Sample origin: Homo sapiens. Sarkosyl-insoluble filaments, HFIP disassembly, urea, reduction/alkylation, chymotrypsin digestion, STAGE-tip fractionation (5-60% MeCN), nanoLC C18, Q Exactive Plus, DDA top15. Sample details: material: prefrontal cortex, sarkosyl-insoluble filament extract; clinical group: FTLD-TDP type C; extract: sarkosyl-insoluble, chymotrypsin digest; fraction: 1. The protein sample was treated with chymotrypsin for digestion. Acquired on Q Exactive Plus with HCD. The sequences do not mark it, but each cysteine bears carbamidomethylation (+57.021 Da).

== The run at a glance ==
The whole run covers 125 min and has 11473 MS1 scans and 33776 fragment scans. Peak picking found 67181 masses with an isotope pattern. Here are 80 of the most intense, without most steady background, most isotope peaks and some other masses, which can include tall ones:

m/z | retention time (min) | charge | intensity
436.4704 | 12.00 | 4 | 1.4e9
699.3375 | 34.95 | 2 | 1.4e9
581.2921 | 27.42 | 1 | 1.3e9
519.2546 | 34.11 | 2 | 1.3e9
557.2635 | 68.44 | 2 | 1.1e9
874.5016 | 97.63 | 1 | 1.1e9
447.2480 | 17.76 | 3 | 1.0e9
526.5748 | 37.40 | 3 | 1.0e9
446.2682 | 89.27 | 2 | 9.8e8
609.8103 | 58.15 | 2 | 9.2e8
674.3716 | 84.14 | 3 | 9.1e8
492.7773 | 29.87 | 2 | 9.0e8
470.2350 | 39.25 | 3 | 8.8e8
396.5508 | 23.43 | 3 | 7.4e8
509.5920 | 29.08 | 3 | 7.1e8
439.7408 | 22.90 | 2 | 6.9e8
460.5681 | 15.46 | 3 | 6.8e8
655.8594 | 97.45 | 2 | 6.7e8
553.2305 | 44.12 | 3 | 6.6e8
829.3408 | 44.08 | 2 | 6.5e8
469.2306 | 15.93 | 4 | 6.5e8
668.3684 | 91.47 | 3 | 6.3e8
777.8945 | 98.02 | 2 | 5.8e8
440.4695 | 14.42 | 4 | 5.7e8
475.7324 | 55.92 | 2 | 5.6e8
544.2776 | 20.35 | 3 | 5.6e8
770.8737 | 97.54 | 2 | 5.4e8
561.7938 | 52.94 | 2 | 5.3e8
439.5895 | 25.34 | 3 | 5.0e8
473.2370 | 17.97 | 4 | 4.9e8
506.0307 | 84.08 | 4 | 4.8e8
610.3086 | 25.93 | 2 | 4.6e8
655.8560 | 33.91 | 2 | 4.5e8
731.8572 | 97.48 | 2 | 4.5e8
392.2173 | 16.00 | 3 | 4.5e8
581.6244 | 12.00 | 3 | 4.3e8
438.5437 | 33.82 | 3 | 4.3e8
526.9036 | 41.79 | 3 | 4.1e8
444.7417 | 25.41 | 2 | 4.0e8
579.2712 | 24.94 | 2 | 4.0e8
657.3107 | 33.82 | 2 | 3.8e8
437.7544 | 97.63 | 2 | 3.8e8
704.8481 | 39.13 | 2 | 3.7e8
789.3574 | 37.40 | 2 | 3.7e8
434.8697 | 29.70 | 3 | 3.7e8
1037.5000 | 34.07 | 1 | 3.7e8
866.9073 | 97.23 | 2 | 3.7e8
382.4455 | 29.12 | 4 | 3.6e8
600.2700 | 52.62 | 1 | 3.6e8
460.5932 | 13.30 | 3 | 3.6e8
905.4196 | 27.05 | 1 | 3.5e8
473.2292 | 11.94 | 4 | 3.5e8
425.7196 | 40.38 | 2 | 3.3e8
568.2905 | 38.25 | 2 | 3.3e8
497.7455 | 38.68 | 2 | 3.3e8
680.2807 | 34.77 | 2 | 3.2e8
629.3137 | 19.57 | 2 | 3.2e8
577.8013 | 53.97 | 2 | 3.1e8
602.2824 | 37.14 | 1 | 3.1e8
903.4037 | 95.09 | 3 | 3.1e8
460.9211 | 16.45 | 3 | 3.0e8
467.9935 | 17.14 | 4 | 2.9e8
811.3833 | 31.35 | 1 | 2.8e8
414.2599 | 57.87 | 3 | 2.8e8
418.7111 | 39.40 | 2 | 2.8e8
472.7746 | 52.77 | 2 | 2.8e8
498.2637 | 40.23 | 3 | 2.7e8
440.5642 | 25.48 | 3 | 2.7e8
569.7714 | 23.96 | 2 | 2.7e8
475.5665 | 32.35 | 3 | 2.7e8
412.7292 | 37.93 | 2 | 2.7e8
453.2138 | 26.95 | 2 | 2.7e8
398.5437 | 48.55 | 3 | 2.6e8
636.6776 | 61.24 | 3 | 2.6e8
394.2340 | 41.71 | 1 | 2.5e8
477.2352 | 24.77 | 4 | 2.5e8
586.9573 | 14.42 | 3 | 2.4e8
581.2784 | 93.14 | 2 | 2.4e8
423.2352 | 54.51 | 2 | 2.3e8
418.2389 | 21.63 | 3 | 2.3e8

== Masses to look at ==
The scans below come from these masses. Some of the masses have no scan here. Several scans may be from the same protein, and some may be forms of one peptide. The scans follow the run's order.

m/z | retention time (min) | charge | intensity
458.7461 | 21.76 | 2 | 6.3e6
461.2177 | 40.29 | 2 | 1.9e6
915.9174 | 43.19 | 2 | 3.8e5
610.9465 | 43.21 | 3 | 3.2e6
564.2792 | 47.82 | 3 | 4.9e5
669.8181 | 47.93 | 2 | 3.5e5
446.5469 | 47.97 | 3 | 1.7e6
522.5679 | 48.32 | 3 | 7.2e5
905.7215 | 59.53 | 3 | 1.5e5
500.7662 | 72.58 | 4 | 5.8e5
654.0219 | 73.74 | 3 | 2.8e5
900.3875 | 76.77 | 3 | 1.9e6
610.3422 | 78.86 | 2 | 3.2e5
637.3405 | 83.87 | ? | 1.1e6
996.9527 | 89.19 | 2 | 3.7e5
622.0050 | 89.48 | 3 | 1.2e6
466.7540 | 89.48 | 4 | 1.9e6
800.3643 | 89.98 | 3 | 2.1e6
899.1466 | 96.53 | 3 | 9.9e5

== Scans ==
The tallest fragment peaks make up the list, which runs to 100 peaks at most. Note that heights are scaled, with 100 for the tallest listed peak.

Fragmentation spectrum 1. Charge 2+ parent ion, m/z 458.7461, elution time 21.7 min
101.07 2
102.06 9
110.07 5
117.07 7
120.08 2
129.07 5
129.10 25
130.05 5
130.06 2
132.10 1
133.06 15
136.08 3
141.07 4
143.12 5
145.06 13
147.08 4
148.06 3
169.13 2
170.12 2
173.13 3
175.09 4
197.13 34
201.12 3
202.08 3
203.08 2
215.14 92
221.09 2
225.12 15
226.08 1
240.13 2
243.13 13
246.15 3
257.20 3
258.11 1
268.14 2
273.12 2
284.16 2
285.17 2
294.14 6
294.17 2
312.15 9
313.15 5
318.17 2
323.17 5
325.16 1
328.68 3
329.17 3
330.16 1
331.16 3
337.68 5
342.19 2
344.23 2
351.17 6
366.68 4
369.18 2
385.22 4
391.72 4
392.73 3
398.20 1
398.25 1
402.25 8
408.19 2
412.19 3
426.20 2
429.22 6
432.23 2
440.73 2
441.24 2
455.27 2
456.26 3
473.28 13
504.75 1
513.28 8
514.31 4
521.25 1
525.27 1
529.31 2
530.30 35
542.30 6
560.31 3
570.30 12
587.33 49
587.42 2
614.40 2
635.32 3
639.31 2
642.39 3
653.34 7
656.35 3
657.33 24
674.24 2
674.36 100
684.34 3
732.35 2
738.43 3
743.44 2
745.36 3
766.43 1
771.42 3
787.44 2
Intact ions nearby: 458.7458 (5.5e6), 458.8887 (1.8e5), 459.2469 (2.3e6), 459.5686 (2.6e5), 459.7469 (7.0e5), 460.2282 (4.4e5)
What each peak is:
internal-GA-28 101.07
a1 102.06
internal-SG-28 117.07
internal-GA 129.07
y1 133.06
internal-SG 145.06
internal-LS-28 173.13
internal-LS 201.12
internal-SGG 202.08
a2 215.14
b2-18 225.12
b2 243.13
y2 246.15
internal-SGGA 273.12
internal-GAR 285.17
b3-18 312.15
y7-18^2 328.68
b3 330.16
y7^2 337.68
internal-GGAR 342.19
b4-18 369.18
y3-17 385.22
internal-GARI 398.25
y3 402.25
b5-18 426.20
y4-18 455.27
y4-17 456.26
y4 473.28
y5-17 513.28
y5 530.30
y6-17 570.30
y6 587.33
b7-18 653.34
y7-18 656.35
y7-17 657.33
y7 674.36
b8-18 766.43
y8 787.44
Top hit: ELSGGARIN - high
Protein: Dynamin-1 (DNM1, Q05193) (or a close relative)

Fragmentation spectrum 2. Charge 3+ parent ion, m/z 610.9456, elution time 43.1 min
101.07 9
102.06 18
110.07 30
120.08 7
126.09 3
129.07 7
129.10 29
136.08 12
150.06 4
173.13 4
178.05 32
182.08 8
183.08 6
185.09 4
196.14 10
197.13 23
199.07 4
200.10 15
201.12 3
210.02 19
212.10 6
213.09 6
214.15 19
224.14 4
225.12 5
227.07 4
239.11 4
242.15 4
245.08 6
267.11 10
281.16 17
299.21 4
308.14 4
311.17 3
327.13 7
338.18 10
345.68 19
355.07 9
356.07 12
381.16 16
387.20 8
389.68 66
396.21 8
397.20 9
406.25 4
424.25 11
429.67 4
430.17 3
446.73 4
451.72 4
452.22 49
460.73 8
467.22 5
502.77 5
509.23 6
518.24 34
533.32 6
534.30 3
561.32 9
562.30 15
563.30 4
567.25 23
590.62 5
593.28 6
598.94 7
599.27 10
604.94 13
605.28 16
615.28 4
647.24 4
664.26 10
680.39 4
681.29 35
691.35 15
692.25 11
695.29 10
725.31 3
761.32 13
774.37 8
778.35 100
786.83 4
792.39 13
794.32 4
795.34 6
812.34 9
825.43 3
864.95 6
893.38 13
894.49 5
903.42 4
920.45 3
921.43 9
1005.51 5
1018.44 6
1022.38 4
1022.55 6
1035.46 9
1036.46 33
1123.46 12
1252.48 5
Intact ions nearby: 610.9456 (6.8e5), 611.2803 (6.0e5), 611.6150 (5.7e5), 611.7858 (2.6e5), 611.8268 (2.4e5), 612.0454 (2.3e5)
What each peak is:
a1 101.07
imm(E) 102.06
imm(H) 110.07
imm(Y) 136.08
internal-LS-28 173.13
y1 182.08
internal-DP-28 185.09
internal-LS 201.12
internal-PN 212.10
internal-DP 213.09
a2 214.15
b2-18 224.14
b2-17 225.12
internal-ED-18 227.07
internal-HE-28 239.11
b2 242.15
internal-ED 245.08
internal-HE 267.11
b5-18^2 281.16
b3-18 311.17
internal-DPN 327.13
y2 338.18
b6-18^2 345.68
y6-17^2 381.16
y6^2 389.68
b7-18^2 396.21
b4-18 424.25
y3 452.22
b8-18^2 460.73
internal-SIHE 467.22
b9-18^2 518.24
b5-18 561.32
b5-17 562.30
y4 567.25
prec-18^3 604.94
prec-17^3 605.28
y5-17 664.26
y5 681.29
b6-17 691.35
y11^2 695.29
y6-17 761.32
y6 778.35
y13-17^2 786.83
b7-17 792.39
y13^2 795.34
y7 893.38
b8-18 920.45
b8-17 921.43
b9-18 1035.46
b9-17 1036.46
y9 1123.46
Top hit: QLSIHETEDPNDNRY - high
Protein: Sodium/potassium-transporting ATPase subunit alpha-3 (ATP1A3, P13637)

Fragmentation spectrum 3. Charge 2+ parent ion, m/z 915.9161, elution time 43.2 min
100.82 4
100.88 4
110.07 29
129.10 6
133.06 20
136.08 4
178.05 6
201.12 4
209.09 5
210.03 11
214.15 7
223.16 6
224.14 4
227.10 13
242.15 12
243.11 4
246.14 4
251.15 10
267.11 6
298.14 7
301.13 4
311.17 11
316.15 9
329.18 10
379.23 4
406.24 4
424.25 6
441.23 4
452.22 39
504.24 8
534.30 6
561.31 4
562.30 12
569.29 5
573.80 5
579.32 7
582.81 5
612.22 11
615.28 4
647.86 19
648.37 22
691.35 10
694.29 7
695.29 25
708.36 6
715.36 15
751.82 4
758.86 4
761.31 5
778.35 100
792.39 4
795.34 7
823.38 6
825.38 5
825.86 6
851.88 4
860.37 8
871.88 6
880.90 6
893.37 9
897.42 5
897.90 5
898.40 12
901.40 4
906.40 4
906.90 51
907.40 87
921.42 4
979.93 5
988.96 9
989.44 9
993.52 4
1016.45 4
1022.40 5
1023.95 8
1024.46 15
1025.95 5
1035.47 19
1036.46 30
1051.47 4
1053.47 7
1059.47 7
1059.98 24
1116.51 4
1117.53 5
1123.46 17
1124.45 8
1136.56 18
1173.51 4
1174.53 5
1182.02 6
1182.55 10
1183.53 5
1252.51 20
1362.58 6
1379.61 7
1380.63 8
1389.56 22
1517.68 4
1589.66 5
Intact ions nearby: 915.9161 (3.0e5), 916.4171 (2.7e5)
Same neutral mass as scan 2, at another charge and at about the same time. The peaks in common include scan 2's b2, y3, y6, y7, y9, y11^2 and y13^2.
What each peak is:
imm(H) 110.07
imm(Y) 136.08
internal-LS 201.12
a2 214.15
internal-IH-28 223.16
b2-18 224.14
b2 242.15
internal-IH 251.15
internal-HE 267.11
b3-18 311.17
b3 329.18
b4-18 424.25
y3 452.22
b5-18 561.31
b5-17 562.30
b5 579.32
b6-17 691.35
y11^2 695.29
b6 708.36
y12^2 751.82
y6-17 761.31
y6 778.35
b7-17 792.39
y13^2 795.34
b14^2 825.38
y14^2 851.88
y7 893.37
prec-18^2 906.90
prec-17^2 907.40
b8-17 921.42
y8 1022.40
b9-18 1035.47
b9-17 1036.46
b9 1053.47
y9 1123.46
y10 1252.51
b12-17 1362.58
b12 1379.61
y11 1389.56
y13 1589.66
Top hit: QLSIHETEDPNDNRY - high
Protein: Sodium/potassium-transporting ATPase subunit alpha-3 (ATP1A3, P13637)

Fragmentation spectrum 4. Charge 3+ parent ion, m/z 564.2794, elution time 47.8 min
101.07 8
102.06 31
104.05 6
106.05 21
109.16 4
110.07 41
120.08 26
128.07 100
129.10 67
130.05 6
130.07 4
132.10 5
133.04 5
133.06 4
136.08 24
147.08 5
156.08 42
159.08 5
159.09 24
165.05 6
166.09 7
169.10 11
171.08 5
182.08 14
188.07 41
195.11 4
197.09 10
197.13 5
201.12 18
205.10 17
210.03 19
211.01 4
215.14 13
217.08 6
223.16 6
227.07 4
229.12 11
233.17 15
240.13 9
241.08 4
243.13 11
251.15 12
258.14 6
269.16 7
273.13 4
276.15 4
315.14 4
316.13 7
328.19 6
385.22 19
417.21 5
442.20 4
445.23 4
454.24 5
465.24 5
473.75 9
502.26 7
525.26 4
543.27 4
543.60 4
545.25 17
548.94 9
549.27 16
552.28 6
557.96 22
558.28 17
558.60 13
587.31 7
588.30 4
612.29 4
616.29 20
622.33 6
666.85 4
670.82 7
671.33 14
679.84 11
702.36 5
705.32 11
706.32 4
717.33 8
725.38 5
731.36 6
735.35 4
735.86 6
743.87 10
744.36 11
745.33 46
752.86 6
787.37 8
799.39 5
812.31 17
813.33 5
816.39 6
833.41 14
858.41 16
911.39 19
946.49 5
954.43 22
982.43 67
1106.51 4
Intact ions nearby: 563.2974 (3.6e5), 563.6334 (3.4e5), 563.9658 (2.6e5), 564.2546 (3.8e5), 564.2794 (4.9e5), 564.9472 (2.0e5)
What each peak is:
imm(Q) 101.07
a1 102.06
imm(W) 159.09
y1 205.10
b2-18 241.08
y2-18 315.14
y2-17 316.13
y6^2 417.21
prec-18^3 558.28
prec-17^3 558.60
y9-17^2 616.29
b11-17^2 671.33
b11^2 679.84
y5 705.32
b12-17^2 735.35
b12^2 743.87
y6-17 816.39
y6 833.41
b7 858.41
Top hit: EELAQTWKRSEQW - low
Protein: Nuclear protein localization protein 4 homolog (NPLOC4, Q8TAT6), if the peptide is right

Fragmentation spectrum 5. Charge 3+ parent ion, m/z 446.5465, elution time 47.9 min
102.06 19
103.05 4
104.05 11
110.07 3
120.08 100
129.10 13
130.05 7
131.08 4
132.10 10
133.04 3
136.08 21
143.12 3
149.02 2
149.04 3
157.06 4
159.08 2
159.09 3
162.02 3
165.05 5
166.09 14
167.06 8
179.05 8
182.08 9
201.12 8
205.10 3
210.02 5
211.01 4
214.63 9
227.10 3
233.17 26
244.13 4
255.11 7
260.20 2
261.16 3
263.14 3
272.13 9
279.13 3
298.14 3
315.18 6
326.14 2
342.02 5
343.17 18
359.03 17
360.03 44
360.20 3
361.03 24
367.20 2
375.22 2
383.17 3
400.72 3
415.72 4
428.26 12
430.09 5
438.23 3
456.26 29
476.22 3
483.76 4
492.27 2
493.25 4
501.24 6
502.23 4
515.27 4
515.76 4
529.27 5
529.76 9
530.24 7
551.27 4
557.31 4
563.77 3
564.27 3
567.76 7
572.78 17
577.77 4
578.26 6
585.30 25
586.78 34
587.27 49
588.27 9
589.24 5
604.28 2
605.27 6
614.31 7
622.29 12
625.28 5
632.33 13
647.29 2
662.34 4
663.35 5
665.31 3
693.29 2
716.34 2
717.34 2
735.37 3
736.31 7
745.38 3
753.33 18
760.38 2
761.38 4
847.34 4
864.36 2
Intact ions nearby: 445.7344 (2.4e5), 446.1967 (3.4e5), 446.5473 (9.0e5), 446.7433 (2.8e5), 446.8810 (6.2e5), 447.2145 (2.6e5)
What each peak is:
imm(E) 102.06
imm(M) 104.05
imm(F) 120.08
y1 166.09
b2-17 255.11
b2 272.13
a3 315.18
b3-17 326.14
b3 343.17
a4 428.26
b4 456.26
y4-17 476.22
y4 493.25
b8^2 501.24
b9^2 529.76
a5 557.31
b10-18^2 577.77
b10-17^2 578.26
b5 585.30
b10^2 586.78
y5-18 604.28
y5-17 605.27
y5 622.29
b6 716.34
y6-17 736.31
y6 753.33
y7-18 864.36
Top hit: DRAIEMERGNF - high
Protein: Heterogeneous nuclear ribonucleoprotein M (HNRNPM, P52272)

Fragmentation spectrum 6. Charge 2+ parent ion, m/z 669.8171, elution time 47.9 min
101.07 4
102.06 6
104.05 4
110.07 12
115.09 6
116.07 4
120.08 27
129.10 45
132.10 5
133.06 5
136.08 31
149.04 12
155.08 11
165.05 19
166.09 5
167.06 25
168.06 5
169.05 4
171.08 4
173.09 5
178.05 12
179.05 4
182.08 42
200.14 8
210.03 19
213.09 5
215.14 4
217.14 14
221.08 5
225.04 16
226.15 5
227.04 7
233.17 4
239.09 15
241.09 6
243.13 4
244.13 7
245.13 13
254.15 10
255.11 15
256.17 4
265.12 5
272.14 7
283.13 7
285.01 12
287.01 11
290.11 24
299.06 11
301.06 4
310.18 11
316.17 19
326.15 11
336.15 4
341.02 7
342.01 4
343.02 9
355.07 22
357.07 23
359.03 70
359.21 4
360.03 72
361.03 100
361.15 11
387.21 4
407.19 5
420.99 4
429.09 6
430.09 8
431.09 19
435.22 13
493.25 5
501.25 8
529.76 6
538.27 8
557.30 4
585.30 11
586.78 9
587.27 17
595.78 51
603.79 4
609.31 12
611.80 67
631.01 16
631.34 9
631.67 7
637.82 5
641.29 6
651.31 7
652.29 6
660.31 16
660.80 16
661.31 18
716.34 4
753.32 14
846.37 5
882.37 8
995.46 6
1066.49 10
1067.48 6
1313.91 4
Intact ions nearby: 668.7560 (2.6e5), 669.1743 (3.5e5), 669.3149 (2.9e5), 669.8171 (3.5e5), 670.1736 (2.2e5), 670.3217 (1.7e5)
What each peak is:
imm(E) 102.06
imm(M) 104.05
imm(F) 120.08
y1 166.09
b2-17 255.11
b2 272.14
b3-17 326.15
y4 493.25
b8^2 501.25
b9^2 529.76
b5 585.30
b10^2 586.78
y10^2 611.80
prec-18^2 660.31
prec-17^2 660.80
prec-17^2 isotope 661.31
b6 716.34
y6 753.32
y7 882.37
y8 995.46
y9 1066.49
Top hit: DRAIEMERGNF at M+1 - high
Protein: Heterogeneous nuclear ribonucleoprotein M (HNRNPM, P52272)

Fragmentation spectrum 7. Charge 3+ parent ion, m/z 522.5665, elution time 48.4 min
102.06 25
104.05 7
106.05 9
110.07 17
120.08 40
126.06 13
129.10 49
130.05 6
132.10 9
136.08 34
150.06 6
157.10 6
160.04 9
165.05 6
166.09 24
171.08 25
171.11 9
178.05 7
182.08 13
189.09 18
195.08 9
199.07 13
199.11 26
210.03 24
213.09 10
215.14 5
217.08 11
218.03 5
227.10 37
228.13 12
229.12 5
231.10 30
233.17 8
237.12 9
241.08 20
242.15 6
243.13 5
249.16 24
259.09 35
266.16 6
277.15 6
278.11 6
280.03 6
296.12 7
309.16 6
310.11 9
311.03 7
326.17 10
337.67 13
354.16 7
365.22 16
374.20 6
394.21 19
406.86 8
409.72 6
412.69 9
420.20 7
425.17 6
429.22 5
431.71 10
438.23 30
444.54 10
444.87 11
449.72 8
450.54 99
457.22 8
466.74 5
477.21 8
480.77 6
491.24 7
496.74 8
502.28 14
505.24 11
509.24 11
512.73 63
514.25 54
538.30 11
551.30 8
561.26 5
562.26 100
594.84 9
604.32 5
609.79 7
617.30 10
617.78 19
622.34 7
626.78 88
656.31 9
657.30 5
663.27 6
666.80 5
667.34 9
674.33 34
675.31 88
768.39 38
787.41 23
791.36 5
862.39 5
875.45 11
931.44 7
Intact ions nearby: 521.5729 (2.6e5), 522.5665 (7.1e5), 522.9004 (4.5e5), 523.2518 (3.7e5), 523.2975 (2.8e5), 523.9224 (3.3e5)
What each peak is:
a1 102.06
imm(M) 104.05
y1 150.06
a2 189.09
b2-18 199.07
b2 217.08
b3-18 296.12
internal-PEV 326.17
y6^2 412.69
b4-18 425.17
y11^3 450.54
y7^2 477.21
y8^2 512.73
y9^2 562.26
y10-18^2 617.78
y10^2 626.78
y11-17^2 666.80
y11^2 675.31
Top hit: ESPEVAERACRMM - high
Protein: Heterogeneous nuclear ribonucleoprotein M (HNRNPM, P52272)

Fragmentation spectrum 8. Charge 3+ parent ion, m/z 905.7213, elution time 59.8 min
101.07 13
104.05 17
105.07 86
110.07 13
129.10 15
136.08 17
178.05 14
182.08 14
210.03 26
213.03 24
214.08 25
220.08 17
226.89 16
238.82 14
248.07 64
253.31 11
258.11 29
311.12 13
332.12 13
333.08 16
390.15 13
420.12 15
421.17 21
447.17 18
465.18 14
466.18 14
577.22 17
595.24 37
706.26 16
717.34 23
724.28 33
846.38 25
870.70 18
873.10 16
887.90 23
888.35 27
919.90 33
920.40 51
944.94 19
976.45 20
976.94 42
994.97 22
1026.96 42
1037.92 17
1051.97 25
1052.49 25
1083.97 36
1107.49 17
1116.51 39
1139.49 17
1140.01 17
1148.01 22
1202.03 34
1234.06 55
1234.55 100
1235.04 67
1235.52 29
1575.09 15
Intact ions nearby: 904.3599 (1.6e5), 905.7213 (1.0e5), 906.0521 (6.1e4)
What each peak is:
imm(Q) 101.07
imm(M) 104.05
a2 220.08
b2 248.07
internal-CGD 333.08
b4 420.12
y12^2 717.34
y14^2 846.38
y15-64^2 887.90
y15^2 919.90
y15^2 isotope 920.40
y16^2 976.45
y17-64^2 994.97
y17^2 1026.96
y18^2 1083.97
y19-17^2 1139.49
y19^2 1148.01
y21^2 1234.06
Top hit: SCGDQNTLM[Oxidation]EESAEQAQRRDEML at M+1 - fairly high
Protein: Dynamin-1 (DNM1, Q05193)

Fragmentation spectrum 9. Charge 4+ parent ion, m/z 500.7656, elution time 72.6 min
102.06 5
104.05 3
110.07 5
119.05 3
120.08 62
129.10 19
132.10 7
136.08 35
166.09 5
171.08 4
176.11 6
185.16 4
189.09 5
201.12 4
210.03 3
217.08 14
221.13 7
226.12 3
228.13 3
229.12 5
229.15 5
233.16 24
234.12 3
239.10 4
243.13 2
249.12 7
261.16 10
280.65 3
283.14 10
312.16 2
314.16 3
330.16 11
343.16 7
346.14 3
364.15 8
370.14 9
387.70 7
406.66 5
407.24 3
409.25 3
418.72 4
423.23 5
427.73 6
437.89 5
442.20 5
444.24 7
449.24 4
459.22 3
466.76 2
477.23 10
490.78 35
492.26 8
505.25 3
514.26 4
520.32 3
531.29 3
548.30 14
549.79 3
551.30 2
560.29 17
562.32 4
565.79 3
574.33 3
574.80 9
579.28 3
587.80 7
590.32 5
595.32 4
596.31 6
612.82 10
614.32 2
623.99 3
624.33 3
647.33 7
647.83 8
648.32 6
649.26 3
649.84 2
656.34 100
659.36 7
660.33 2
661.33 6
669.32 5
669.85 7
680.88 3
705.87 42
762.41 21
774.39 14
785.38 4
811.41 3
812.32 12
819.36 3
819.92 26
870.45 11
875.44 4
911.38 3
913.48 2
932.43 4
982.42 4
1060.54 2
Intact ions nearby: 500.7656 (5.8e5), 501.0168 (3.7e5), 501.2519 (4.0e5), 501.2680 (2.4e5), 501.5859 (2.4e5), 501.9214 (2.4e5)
What each peak is:
imm(E) 102.06
imm(F) 120.08
imm(Y) 136.08
internal-TD-28 189.09
internal-TV 201.12
internal-TD 217.08
internal-FT-28 221.13
internal-DL 229.12
a2 233.16
internal-FT 249.12
b2 261.16
internal-FTD-18 346.14
internal-FTD 364.15
y11^3 437.89
a4 449.24
b4-18 459.22
b4 477.23
y8^2 490.78
y9^2 548.30
a5 562.32
b5 590.32
y5 595.32
y10^2 612.82
y11-18^2 647.33
y11-17^2 647.83
y11^2 656.34
y12^2 705.87
y13^2 762.41
y14-17^2 811.41
y14^2 819.92
y15^2 870.45
Top hit: IFTDLVSEDTRKGTVRY - high
Protein: Nuclear protein localization protein 4 homolog (NPLOC4, Q8TAT6)

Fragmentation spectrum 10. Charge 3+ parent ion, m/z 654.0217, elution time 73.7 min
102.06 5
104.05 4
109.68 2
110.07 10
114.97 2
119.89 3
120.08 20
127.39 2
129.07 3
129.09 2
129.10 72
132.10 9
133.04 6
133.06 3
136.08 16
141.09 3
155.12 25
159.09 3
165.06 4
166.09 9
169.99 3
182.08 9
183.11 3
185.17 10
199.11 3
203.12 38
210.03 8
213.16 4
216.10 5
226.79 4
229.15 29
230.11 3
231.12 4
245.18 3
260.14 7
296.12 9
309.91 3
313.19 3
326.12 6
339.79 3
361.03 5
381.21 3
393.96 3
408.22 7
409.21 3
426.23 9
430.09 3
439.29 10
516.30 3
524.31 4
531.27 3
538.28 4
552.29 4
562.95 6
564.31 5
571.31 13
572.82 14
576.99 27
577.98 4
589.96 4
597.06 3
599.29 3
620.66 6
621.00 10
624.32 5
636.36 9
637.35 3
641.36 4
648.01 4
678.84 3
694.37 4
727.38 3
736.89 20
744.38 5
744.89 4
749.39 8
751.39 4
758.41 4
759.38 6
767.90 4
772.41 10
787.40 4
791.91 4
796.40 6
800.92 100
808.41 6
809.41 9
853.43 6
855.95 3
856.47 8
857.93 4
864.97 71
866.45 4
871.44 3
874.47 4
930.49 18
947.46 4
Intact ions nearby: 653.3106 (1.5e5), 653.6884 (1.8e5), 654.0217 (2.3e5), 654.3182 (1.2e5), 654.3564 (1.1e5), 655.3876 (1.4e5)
What each peak is:
imm(E) 102.06
imm(M) 104.05
y1 132.10
imm(C(cam)) 133.04
a2 203.12
b2 231.12
y2 245.18
b8-18^2 426.23
y15^3 576.99
y16^3 620.66
y16^3 isotope 621.00
prec-17^3 648.01
y12^2 736.89
y6 749.39
y13^2 772.41
y14-18^2 791.91
y14^2 800.92
y15-17^2 856.47
b15^2 857.93
y15^2 864.97
y16^2 930.49
Top hit: VMKGAPERILDRCSTIL at M+1 - high
Protein: Sodium/potassium-transporting ATPase subunit alpha-3 (ATP1A3, P13637) (or a close relative)

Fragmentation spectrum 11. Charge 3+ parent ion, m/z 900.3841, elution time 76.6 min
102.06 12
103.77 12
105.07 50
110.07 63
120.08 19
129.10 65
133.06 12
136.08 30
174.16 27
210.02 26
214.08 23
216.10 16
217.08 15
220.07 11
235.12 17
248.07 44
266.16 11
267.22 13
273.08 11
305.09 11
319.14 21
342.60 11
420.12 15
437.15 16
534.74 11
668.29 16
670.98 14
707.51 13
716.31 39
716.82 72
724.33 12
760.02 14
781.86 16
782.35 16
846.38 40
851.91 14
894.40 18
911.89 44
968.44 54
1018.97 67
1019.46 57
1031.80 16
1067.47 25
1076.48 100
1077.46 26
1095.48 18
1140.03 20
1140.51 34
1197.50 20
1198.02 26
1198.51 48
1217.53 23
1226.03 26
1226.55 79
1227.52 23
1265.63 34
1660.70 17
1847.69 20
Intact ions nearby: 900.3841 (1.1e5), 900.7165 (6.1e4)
What each peak is:
imm(E) 102.06
a2 220.07
b2 248.07
b3 305.09
b4 420.12
y13^2 781.86
y14^2 846.38
y15^2 911.89
y16^2 968.44
y17^2 1018.97
y18-18^2 1067.47
y18^2 1076.48
y19^2 1140.51
y20^2 1198.02
y21-18^2 1217.53
y21^2 1226.55
Top hit: SCGDQN[Deamidated]TLMEESAEQAQRRDEML - fairly high
Protein: Dynamin-1 (DNM1, Q05193)

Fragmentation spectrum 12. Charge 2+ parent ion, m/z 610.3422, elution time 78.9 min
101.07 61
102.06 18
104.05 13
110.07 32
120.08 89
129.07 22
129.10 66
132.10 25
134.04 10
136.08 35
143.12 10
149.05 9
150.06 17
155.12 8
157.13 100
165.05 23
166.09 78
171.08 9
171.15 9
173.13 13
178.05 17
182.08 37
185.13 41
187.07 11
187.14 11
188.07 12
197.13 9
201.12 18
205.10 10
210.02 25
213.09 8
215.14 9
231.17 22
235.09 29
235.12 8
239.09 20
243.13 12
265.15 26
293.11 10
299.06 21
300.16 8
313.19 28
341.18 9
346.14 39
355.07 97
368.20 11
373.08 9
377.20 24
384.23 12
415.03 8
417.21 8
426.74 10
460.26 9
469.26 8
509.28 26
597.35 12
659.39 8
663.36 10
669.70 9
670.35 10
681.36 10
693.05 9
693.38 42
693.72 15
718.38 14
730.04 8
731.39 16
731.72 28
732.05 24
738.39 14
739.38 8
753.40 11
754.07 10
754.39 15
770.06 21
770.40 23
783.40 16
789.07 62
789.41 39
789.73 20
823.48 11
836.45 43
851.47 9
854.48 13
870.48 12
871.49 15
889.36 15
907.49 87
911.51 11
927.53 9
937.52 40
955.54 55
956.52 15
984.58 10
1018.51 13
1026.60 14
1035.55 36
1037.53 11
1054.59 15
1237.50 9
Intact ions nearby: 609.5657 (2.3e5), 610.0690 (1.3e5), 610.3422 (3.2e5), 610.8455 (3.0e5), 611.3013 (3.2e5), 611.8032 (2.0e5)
What each peak is:
imm(Q) 101.07
imm(F) 120.08
a2 157.13
y1 166.09
b2 185.13
y2 265.15
b3 313.19
b4 384.23
b10-18^2 469.26
y10-18^2 509.28
b6 597.35
y8 836.45
b9 854.48
y9 907.49
a10 927.53
b10-18 937.52
b10 955.54
y10-17 1018.51
a11 1026.60
y10 1035.55
b11 1054.59
Top hit: ALQAGRLGSTVF - high
Protein: Heterogeneous nuclear ribonucleoprotein M (HNRNPM, P52272)

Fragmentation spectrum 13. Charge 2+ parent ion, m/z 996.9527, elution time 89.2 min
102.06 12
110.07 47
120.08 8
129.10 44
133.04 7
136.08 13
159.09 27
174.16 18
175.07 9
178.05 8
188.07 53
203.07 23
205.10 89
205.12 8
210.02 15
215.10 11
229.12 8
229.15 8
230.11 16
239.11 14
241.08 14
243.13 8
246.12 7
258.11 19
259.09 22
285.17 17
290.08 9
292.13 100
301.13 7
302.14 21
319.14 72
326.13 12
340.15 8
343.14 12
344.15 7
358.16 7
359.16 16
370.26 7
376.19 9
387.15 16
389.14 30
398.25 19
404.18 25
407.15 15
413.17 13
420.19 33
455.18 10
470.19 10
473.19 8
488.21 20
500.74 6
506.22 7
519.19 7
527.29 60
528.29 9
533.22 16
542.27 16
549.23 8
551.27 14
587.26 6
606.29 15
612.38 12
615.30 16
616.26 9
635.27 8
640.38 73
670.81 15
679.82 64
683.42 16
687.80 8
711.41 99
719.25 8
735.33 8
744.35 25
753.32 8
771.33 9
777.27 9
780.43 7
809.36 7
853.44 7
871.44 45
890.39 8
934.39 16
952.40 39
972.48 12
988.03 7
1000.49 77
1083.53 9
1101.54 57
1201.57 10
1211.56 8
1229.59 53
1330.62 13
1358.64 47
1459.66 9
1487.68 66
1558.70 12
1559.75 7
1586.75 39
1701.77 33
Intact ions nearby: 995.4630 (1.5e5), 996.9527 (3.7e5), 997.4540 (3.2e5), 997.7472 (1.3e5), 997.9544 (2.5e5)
What each peak is:
imm(E) 102.06
imm(C(cam)) 133.04
imm(W) 159.09
internal-DS-28 175.07
internal-DS 203.07
y1 205.10
internal-VD 215.10
internal-EV 229.12
internal-TQ 230.11
internal-EE-18 241.08
internal-LE 243.13
internal-QE 258.11
internal-EE 259.09
b2 285.17
internal-CE 290.08
y2 292.13
internal-VDS 302.14
internal-EVD-18 326.13
internal-EEV-18 340.15
internal-EVD 344.15
internal-EEV 358.16
internal-ETQ 359.16
a3 370.26
internal-QEE 387.15
y3-18 389.14
b3 398.25
y3 407.15
internal-EEVD 473.19
b8^2 500.74
y4 506.22
internal-CETQ 519.19
b4 527.29
b9-18^2 542.27
b9^2 551.27
b10-18^2 606.29
a5 612.38
b10^2 615.30
y5 635.27
b5 640.38
b11-18^2 670.81
b11^2 679.82
a6 683.42
b6 711.41
b12-18^2 735.33
b12^2 744.35
b7-18 853.44
b7 871.44
b8 1000.49
b9-18 1083.53
b9 1101.54
b10 1229.59
b11 1358.64
b12 1487.68
b13 1586.75
b14 1701.77
Top hit: RQLELACETQEEVDSW - high
Protein: Dynamin-1 (DNM1, Q05193)

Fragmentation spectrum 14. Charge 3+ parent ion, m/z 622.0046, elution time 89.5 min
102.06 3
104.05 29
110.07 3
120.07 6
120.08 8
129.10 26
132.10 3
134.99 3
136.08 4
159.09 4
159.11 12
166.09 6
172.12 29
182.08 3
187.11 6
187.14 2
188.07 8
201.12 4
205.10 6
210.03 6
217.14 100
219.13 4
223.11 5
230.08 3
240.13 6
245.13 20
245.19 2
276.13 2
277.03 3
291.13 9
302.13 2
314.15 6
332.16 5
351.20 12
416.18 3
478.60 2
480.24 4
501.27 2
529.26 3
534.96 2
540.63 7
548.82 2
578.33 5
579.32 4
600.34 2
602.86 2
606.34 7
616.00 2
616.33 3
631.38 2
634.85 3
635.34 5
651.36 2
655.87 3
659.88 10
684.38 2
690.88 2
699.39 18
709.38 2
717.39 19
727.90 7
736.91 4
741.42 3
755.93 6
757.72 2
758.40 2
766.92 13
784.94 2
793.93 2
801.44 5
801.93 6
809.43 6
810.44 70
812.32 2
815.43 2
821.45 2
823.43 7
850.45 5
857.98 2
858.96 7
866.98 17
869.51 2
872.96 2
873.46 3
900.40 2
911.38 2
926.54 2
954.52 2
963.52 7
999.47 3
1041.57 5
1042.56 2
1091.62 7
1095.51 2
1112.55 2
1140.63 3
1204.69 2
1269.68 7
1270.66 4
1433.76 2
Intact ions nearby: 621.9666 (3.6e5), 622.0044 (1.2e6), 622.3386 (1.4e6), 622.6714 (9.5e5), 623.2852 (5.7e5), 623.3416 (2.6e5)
What each peak is:
imm(E) 102.06
imm(M) 104.05
imm(F) 120.08
internal-SV-28 159.11
y1 166.09
internal-SV 187.11
internal-LS 201.12
y2-18 205.10
a2 217.14
y2 223.11
internal-DN 230.08
b2 245.13
internal-SVD 302.13
b3-18 314.15
b3 332.16
y3 351.20
internal-SVDN 416.18
y4 480.24
y14^3 540.63
y15^3 578.33
y5 579.32
y10^2 602.86
prec-18^3 616.00
prec-17^3 616.33
y11-17^2 651.36
y11^2 659.88
y12^2 717.39
y13^2 766.92
y14-18^2 801.44
y14-17^2 801.93
y14^2 810.44
b14^2 821.45
y7 850.45
y15-18^2 857.98
y15^2 866.98
y8 963.52
y9 1091.62
Top hit: MLSVDNLKLRDVEKGF - high
Protein: Dynamin-1 (DNM1, Q05193)

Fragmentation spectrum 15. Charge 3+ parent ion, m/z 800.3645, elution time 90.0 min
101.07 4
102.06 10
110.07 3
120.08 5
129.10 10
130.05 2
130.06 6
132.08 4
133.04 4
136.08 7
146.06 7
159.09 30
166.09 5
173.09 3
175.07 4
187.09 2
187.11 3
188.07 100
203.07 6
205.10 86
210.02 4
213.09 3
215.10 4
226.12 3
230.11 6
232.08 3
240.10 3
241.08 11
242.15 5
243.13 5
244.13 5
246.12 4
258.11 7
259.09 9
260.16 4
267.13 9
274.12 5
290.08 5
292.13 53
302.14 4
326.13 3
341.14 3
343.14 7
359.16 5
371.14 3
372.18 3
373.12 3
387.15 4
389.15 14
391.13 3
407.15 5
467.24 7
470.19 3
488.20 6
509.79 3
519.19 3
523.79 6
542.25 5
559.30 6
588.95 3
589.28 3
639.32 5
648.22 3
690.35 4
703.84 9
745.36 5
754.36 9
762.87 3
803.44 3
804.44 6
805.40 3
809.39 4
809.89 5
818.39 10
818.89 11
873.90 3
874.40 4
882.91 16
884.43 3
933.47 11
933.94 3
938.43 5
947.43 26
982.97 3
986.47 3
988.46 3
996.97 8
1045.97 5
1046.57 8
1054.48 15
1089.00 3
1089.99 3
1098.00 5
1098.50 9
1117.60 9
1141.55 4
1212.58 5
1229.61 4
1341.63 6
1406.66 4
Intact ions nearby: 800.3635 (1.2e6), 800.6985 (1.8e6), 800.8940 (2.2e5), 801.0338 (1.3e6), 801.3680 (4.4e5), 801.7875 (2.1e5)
Compared with scan 13, this peptide measures about 406.18 Da heavier. Recurring here: scan 13's y1, y2 and y3. Moved by the same mass: that scan's b3 to 804.44 (b6 here), b4 to 933.47 (b7 here), b5 to 1046.57 (b8 here), b6 to 1117.60 (b9 here), b8 to 1406.66 (b11 here).
What each peak is:
imm(Q) 101.07
imm(E) 102.06
imm(C(cam)) 133.04
imm(Y) 136.08
imm(W) 159.09
internal-DS-28 175.07
y1-18 187.09
internal-VD-28 187.11
internal-DS 203.07
y1 205.10
internal-VD 215.10
b2-18 226.12
internal-TQ 230.11
internal-AC 232.08
internal-QE-18 240.10
internal-EE-18 241.08
internal-QL 242.15
internal-LE 243.13
b2 244.13
internal-QE 258.11
internal-EE 259.09
y2-18 274.12
internal-CE 290.08
y2 292.13
internal-ETQ-18 341.14
internal-ETQ 359.16
internal-CET-18 373.12
internal-QEE 387.15
y3-18 389.15
internal-CET 391.13
y3 407.15
b7^2 467.24
internal-CETQ 519.19
b8^2 523.79
b9^2 559.30
b10^2 639.32
b11^2 703.84
b12-18^2 745.36
b12^2 754.36
b6 804.44
b13-18^2 809.39
b13-18^2 isotope 809.89
b13^2 818.39
b13^2 isotope 818.89
b14-18^2 873.90
b14-17^2 874.40
b14^2 882.91
b7 933.47
b15-18^2 938.43
b15^2 947.43
b16-17^2 988.46
b16^2 996.97
b17-17^2 1045.97
b8 1046.57
b17^2 1054.48
b18^2 1098.00
b18^2 isotope 1098.50
b9 1117.60
b11 1406.66
Top hit: KDYRQLELACETQEEVDSW - high
Protein: Dynamin-1 (DNM1, Q05193)

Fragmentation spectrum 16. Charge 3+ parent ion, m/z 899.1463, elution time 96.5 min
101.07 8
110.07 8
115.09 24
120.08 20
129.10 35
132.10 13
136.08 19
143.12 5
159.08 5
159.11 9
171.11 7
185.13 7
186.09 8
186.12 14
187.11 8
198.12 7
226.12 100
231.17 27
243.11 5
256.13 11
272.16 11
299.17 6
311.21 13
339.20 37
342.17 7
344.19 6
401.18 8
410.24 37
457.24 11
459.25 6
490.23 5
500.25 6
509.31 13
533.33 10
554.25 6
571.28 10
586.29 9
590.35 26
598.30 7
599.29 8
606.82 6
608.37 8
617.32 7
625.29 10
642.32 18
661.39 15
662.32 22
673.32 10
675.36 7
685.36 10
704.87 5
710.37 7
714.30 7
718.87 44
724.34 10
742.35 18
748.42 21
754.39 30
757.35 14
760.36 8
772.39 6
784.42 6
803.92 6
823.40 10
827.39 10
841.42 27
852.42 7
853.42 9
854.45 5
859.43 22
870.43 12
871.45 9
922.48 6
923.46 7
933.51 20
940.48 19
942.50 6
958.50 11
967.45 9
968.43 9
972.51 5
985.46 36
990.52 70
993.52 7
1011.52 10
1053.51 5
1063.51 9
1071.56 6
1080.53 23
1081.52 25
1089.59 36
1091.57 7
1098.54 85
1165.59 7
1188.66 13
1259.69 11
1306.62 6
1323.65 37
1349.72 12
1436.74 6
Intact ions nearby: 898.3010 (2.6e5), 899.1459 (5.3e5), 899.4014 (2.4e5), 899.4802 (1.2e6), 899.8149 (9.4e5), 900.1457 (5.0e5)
What each peak is:
imm(Q) 101.07
y1 132.10
internal-IG-28 143.12
b2 159.08
internal-SV-28 159.11
internal-IG 171.11
internal-AI 185.13
internal-GQ 186.09
internal-GK 186.12
internal-SV 187.11
internal-PQ-28 198.12
internal-PQ 226.12
y2 231.17
internal-QN 243.11
b3 272.16
internal-IGQ 299.17
internal-LPQ 339.20
internal-VGGQ 342.17
internal-SAGK 344.19
internal-PQIA 410.24
b5 457.24
internal-PQIAV 509.31
y5 533.33
b6-17 554.25
b6 571.28
y6 590.35
internal-PQIAVV 608.37
b7-17 625.29
b7 642.32
y7 661.39
y8 748.42
b8 757.35
b9-18 852.42
b9 870.43
y10 933.51
b10-18 967.45
b10-17 968.43
y11-18 972.51
b10 985.46
y11 990.52
b11-18 1080.53
b11-18 isotope 1081.52
y12 1089.59
b11 1098.54
y13 1188.66
y14 1259.69
b13-17 1306.62
b13 1323.65
b14 1436.74
Top hit: SAIGQNADLDLPQIAVVGGQSAGKSSVL - high
Protein: Dynamin-1 (DNM1, Q05193)

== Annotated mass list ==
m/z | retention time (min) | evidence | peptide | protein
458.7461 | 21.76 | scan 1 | ELSGGARIN | DNM1 (or a close relative)
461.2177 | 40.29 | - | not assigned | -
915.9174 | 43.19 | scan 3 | QLSIHETEDPNDNRY | ATP1A3
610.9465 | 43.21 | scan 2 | QLSIHETEDPNDNRY | ATP1A3
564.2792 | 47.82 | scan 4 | EELAQTWKRSEQW (uncertain) | NPLOC4, if the peptide is right
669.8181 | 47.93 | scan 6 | DRAIEMERGNF at M+1 | HNRNPM
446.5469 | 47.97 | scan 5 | DRAIEMERGNF | HNRNPM
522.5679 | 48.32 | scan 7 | ESPEVAERACRMM | HNRNPM
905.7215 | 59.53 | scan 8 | SCGDQNTLM[Oxidation]EESAEQAQRRDEML at M+1 | DNM1
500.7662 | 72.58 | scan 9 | IFTDLVSEDTRKGTVRY | NPLOC4
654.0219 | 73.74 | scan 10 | VMKGAPERILDRCSTIL at M+1 | ATP1A3 (or a close relative)
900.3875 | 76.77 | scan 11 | SCGDQN[Deamidated]TLMEESAEQAQRRDEML | DNM1
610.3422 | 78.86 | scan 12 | ALQAGRLGSTVF | HNRNPM
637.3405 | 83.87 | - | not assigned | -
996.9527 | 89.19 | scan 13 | RQLELACETQEEVDSW | DNM1
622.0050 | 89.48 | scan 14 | MLSVDNLKLRDVEKGF | DNM1
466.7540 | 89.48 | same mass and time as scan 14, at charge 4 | MLSVDNLKLRDVEKGF | DNM1
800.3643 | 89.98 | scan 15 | KDYRQLELACETQEEVDSW | DNM1
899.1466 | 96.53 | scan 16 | SAIGQNADLDLPQIAVVGGQSAGKSSVL | DNM1

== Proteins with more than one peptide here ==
- Scans 1, 8, 11, 13, 14, 15 and 16: 6 peptides of Dynamin-1 (DNM1, Q05193). These scans cover residues 21-48, 355-363, 564-579, 598-616 and 707-729 of its 864 residues. 1 of the peptides could also come from a close relative.
- Scans 2, 3 and 10: 2 peptides of Sodium/potassium-transporting ATPase subunit alpha-3 (ATP1A3, P13637). These scans cover residues 479-493 and 496-512 of its 1013 residues. 1 of the peptides could also come from a close relative.
- Scans 5, 6, 7 and 12: 3 peptides of Heterogeneous nuclear ribonucleoprotein M (HNRNPM, P52272). These scans cover residues 196-207, 620-630 and 700-712 of its 730 residues.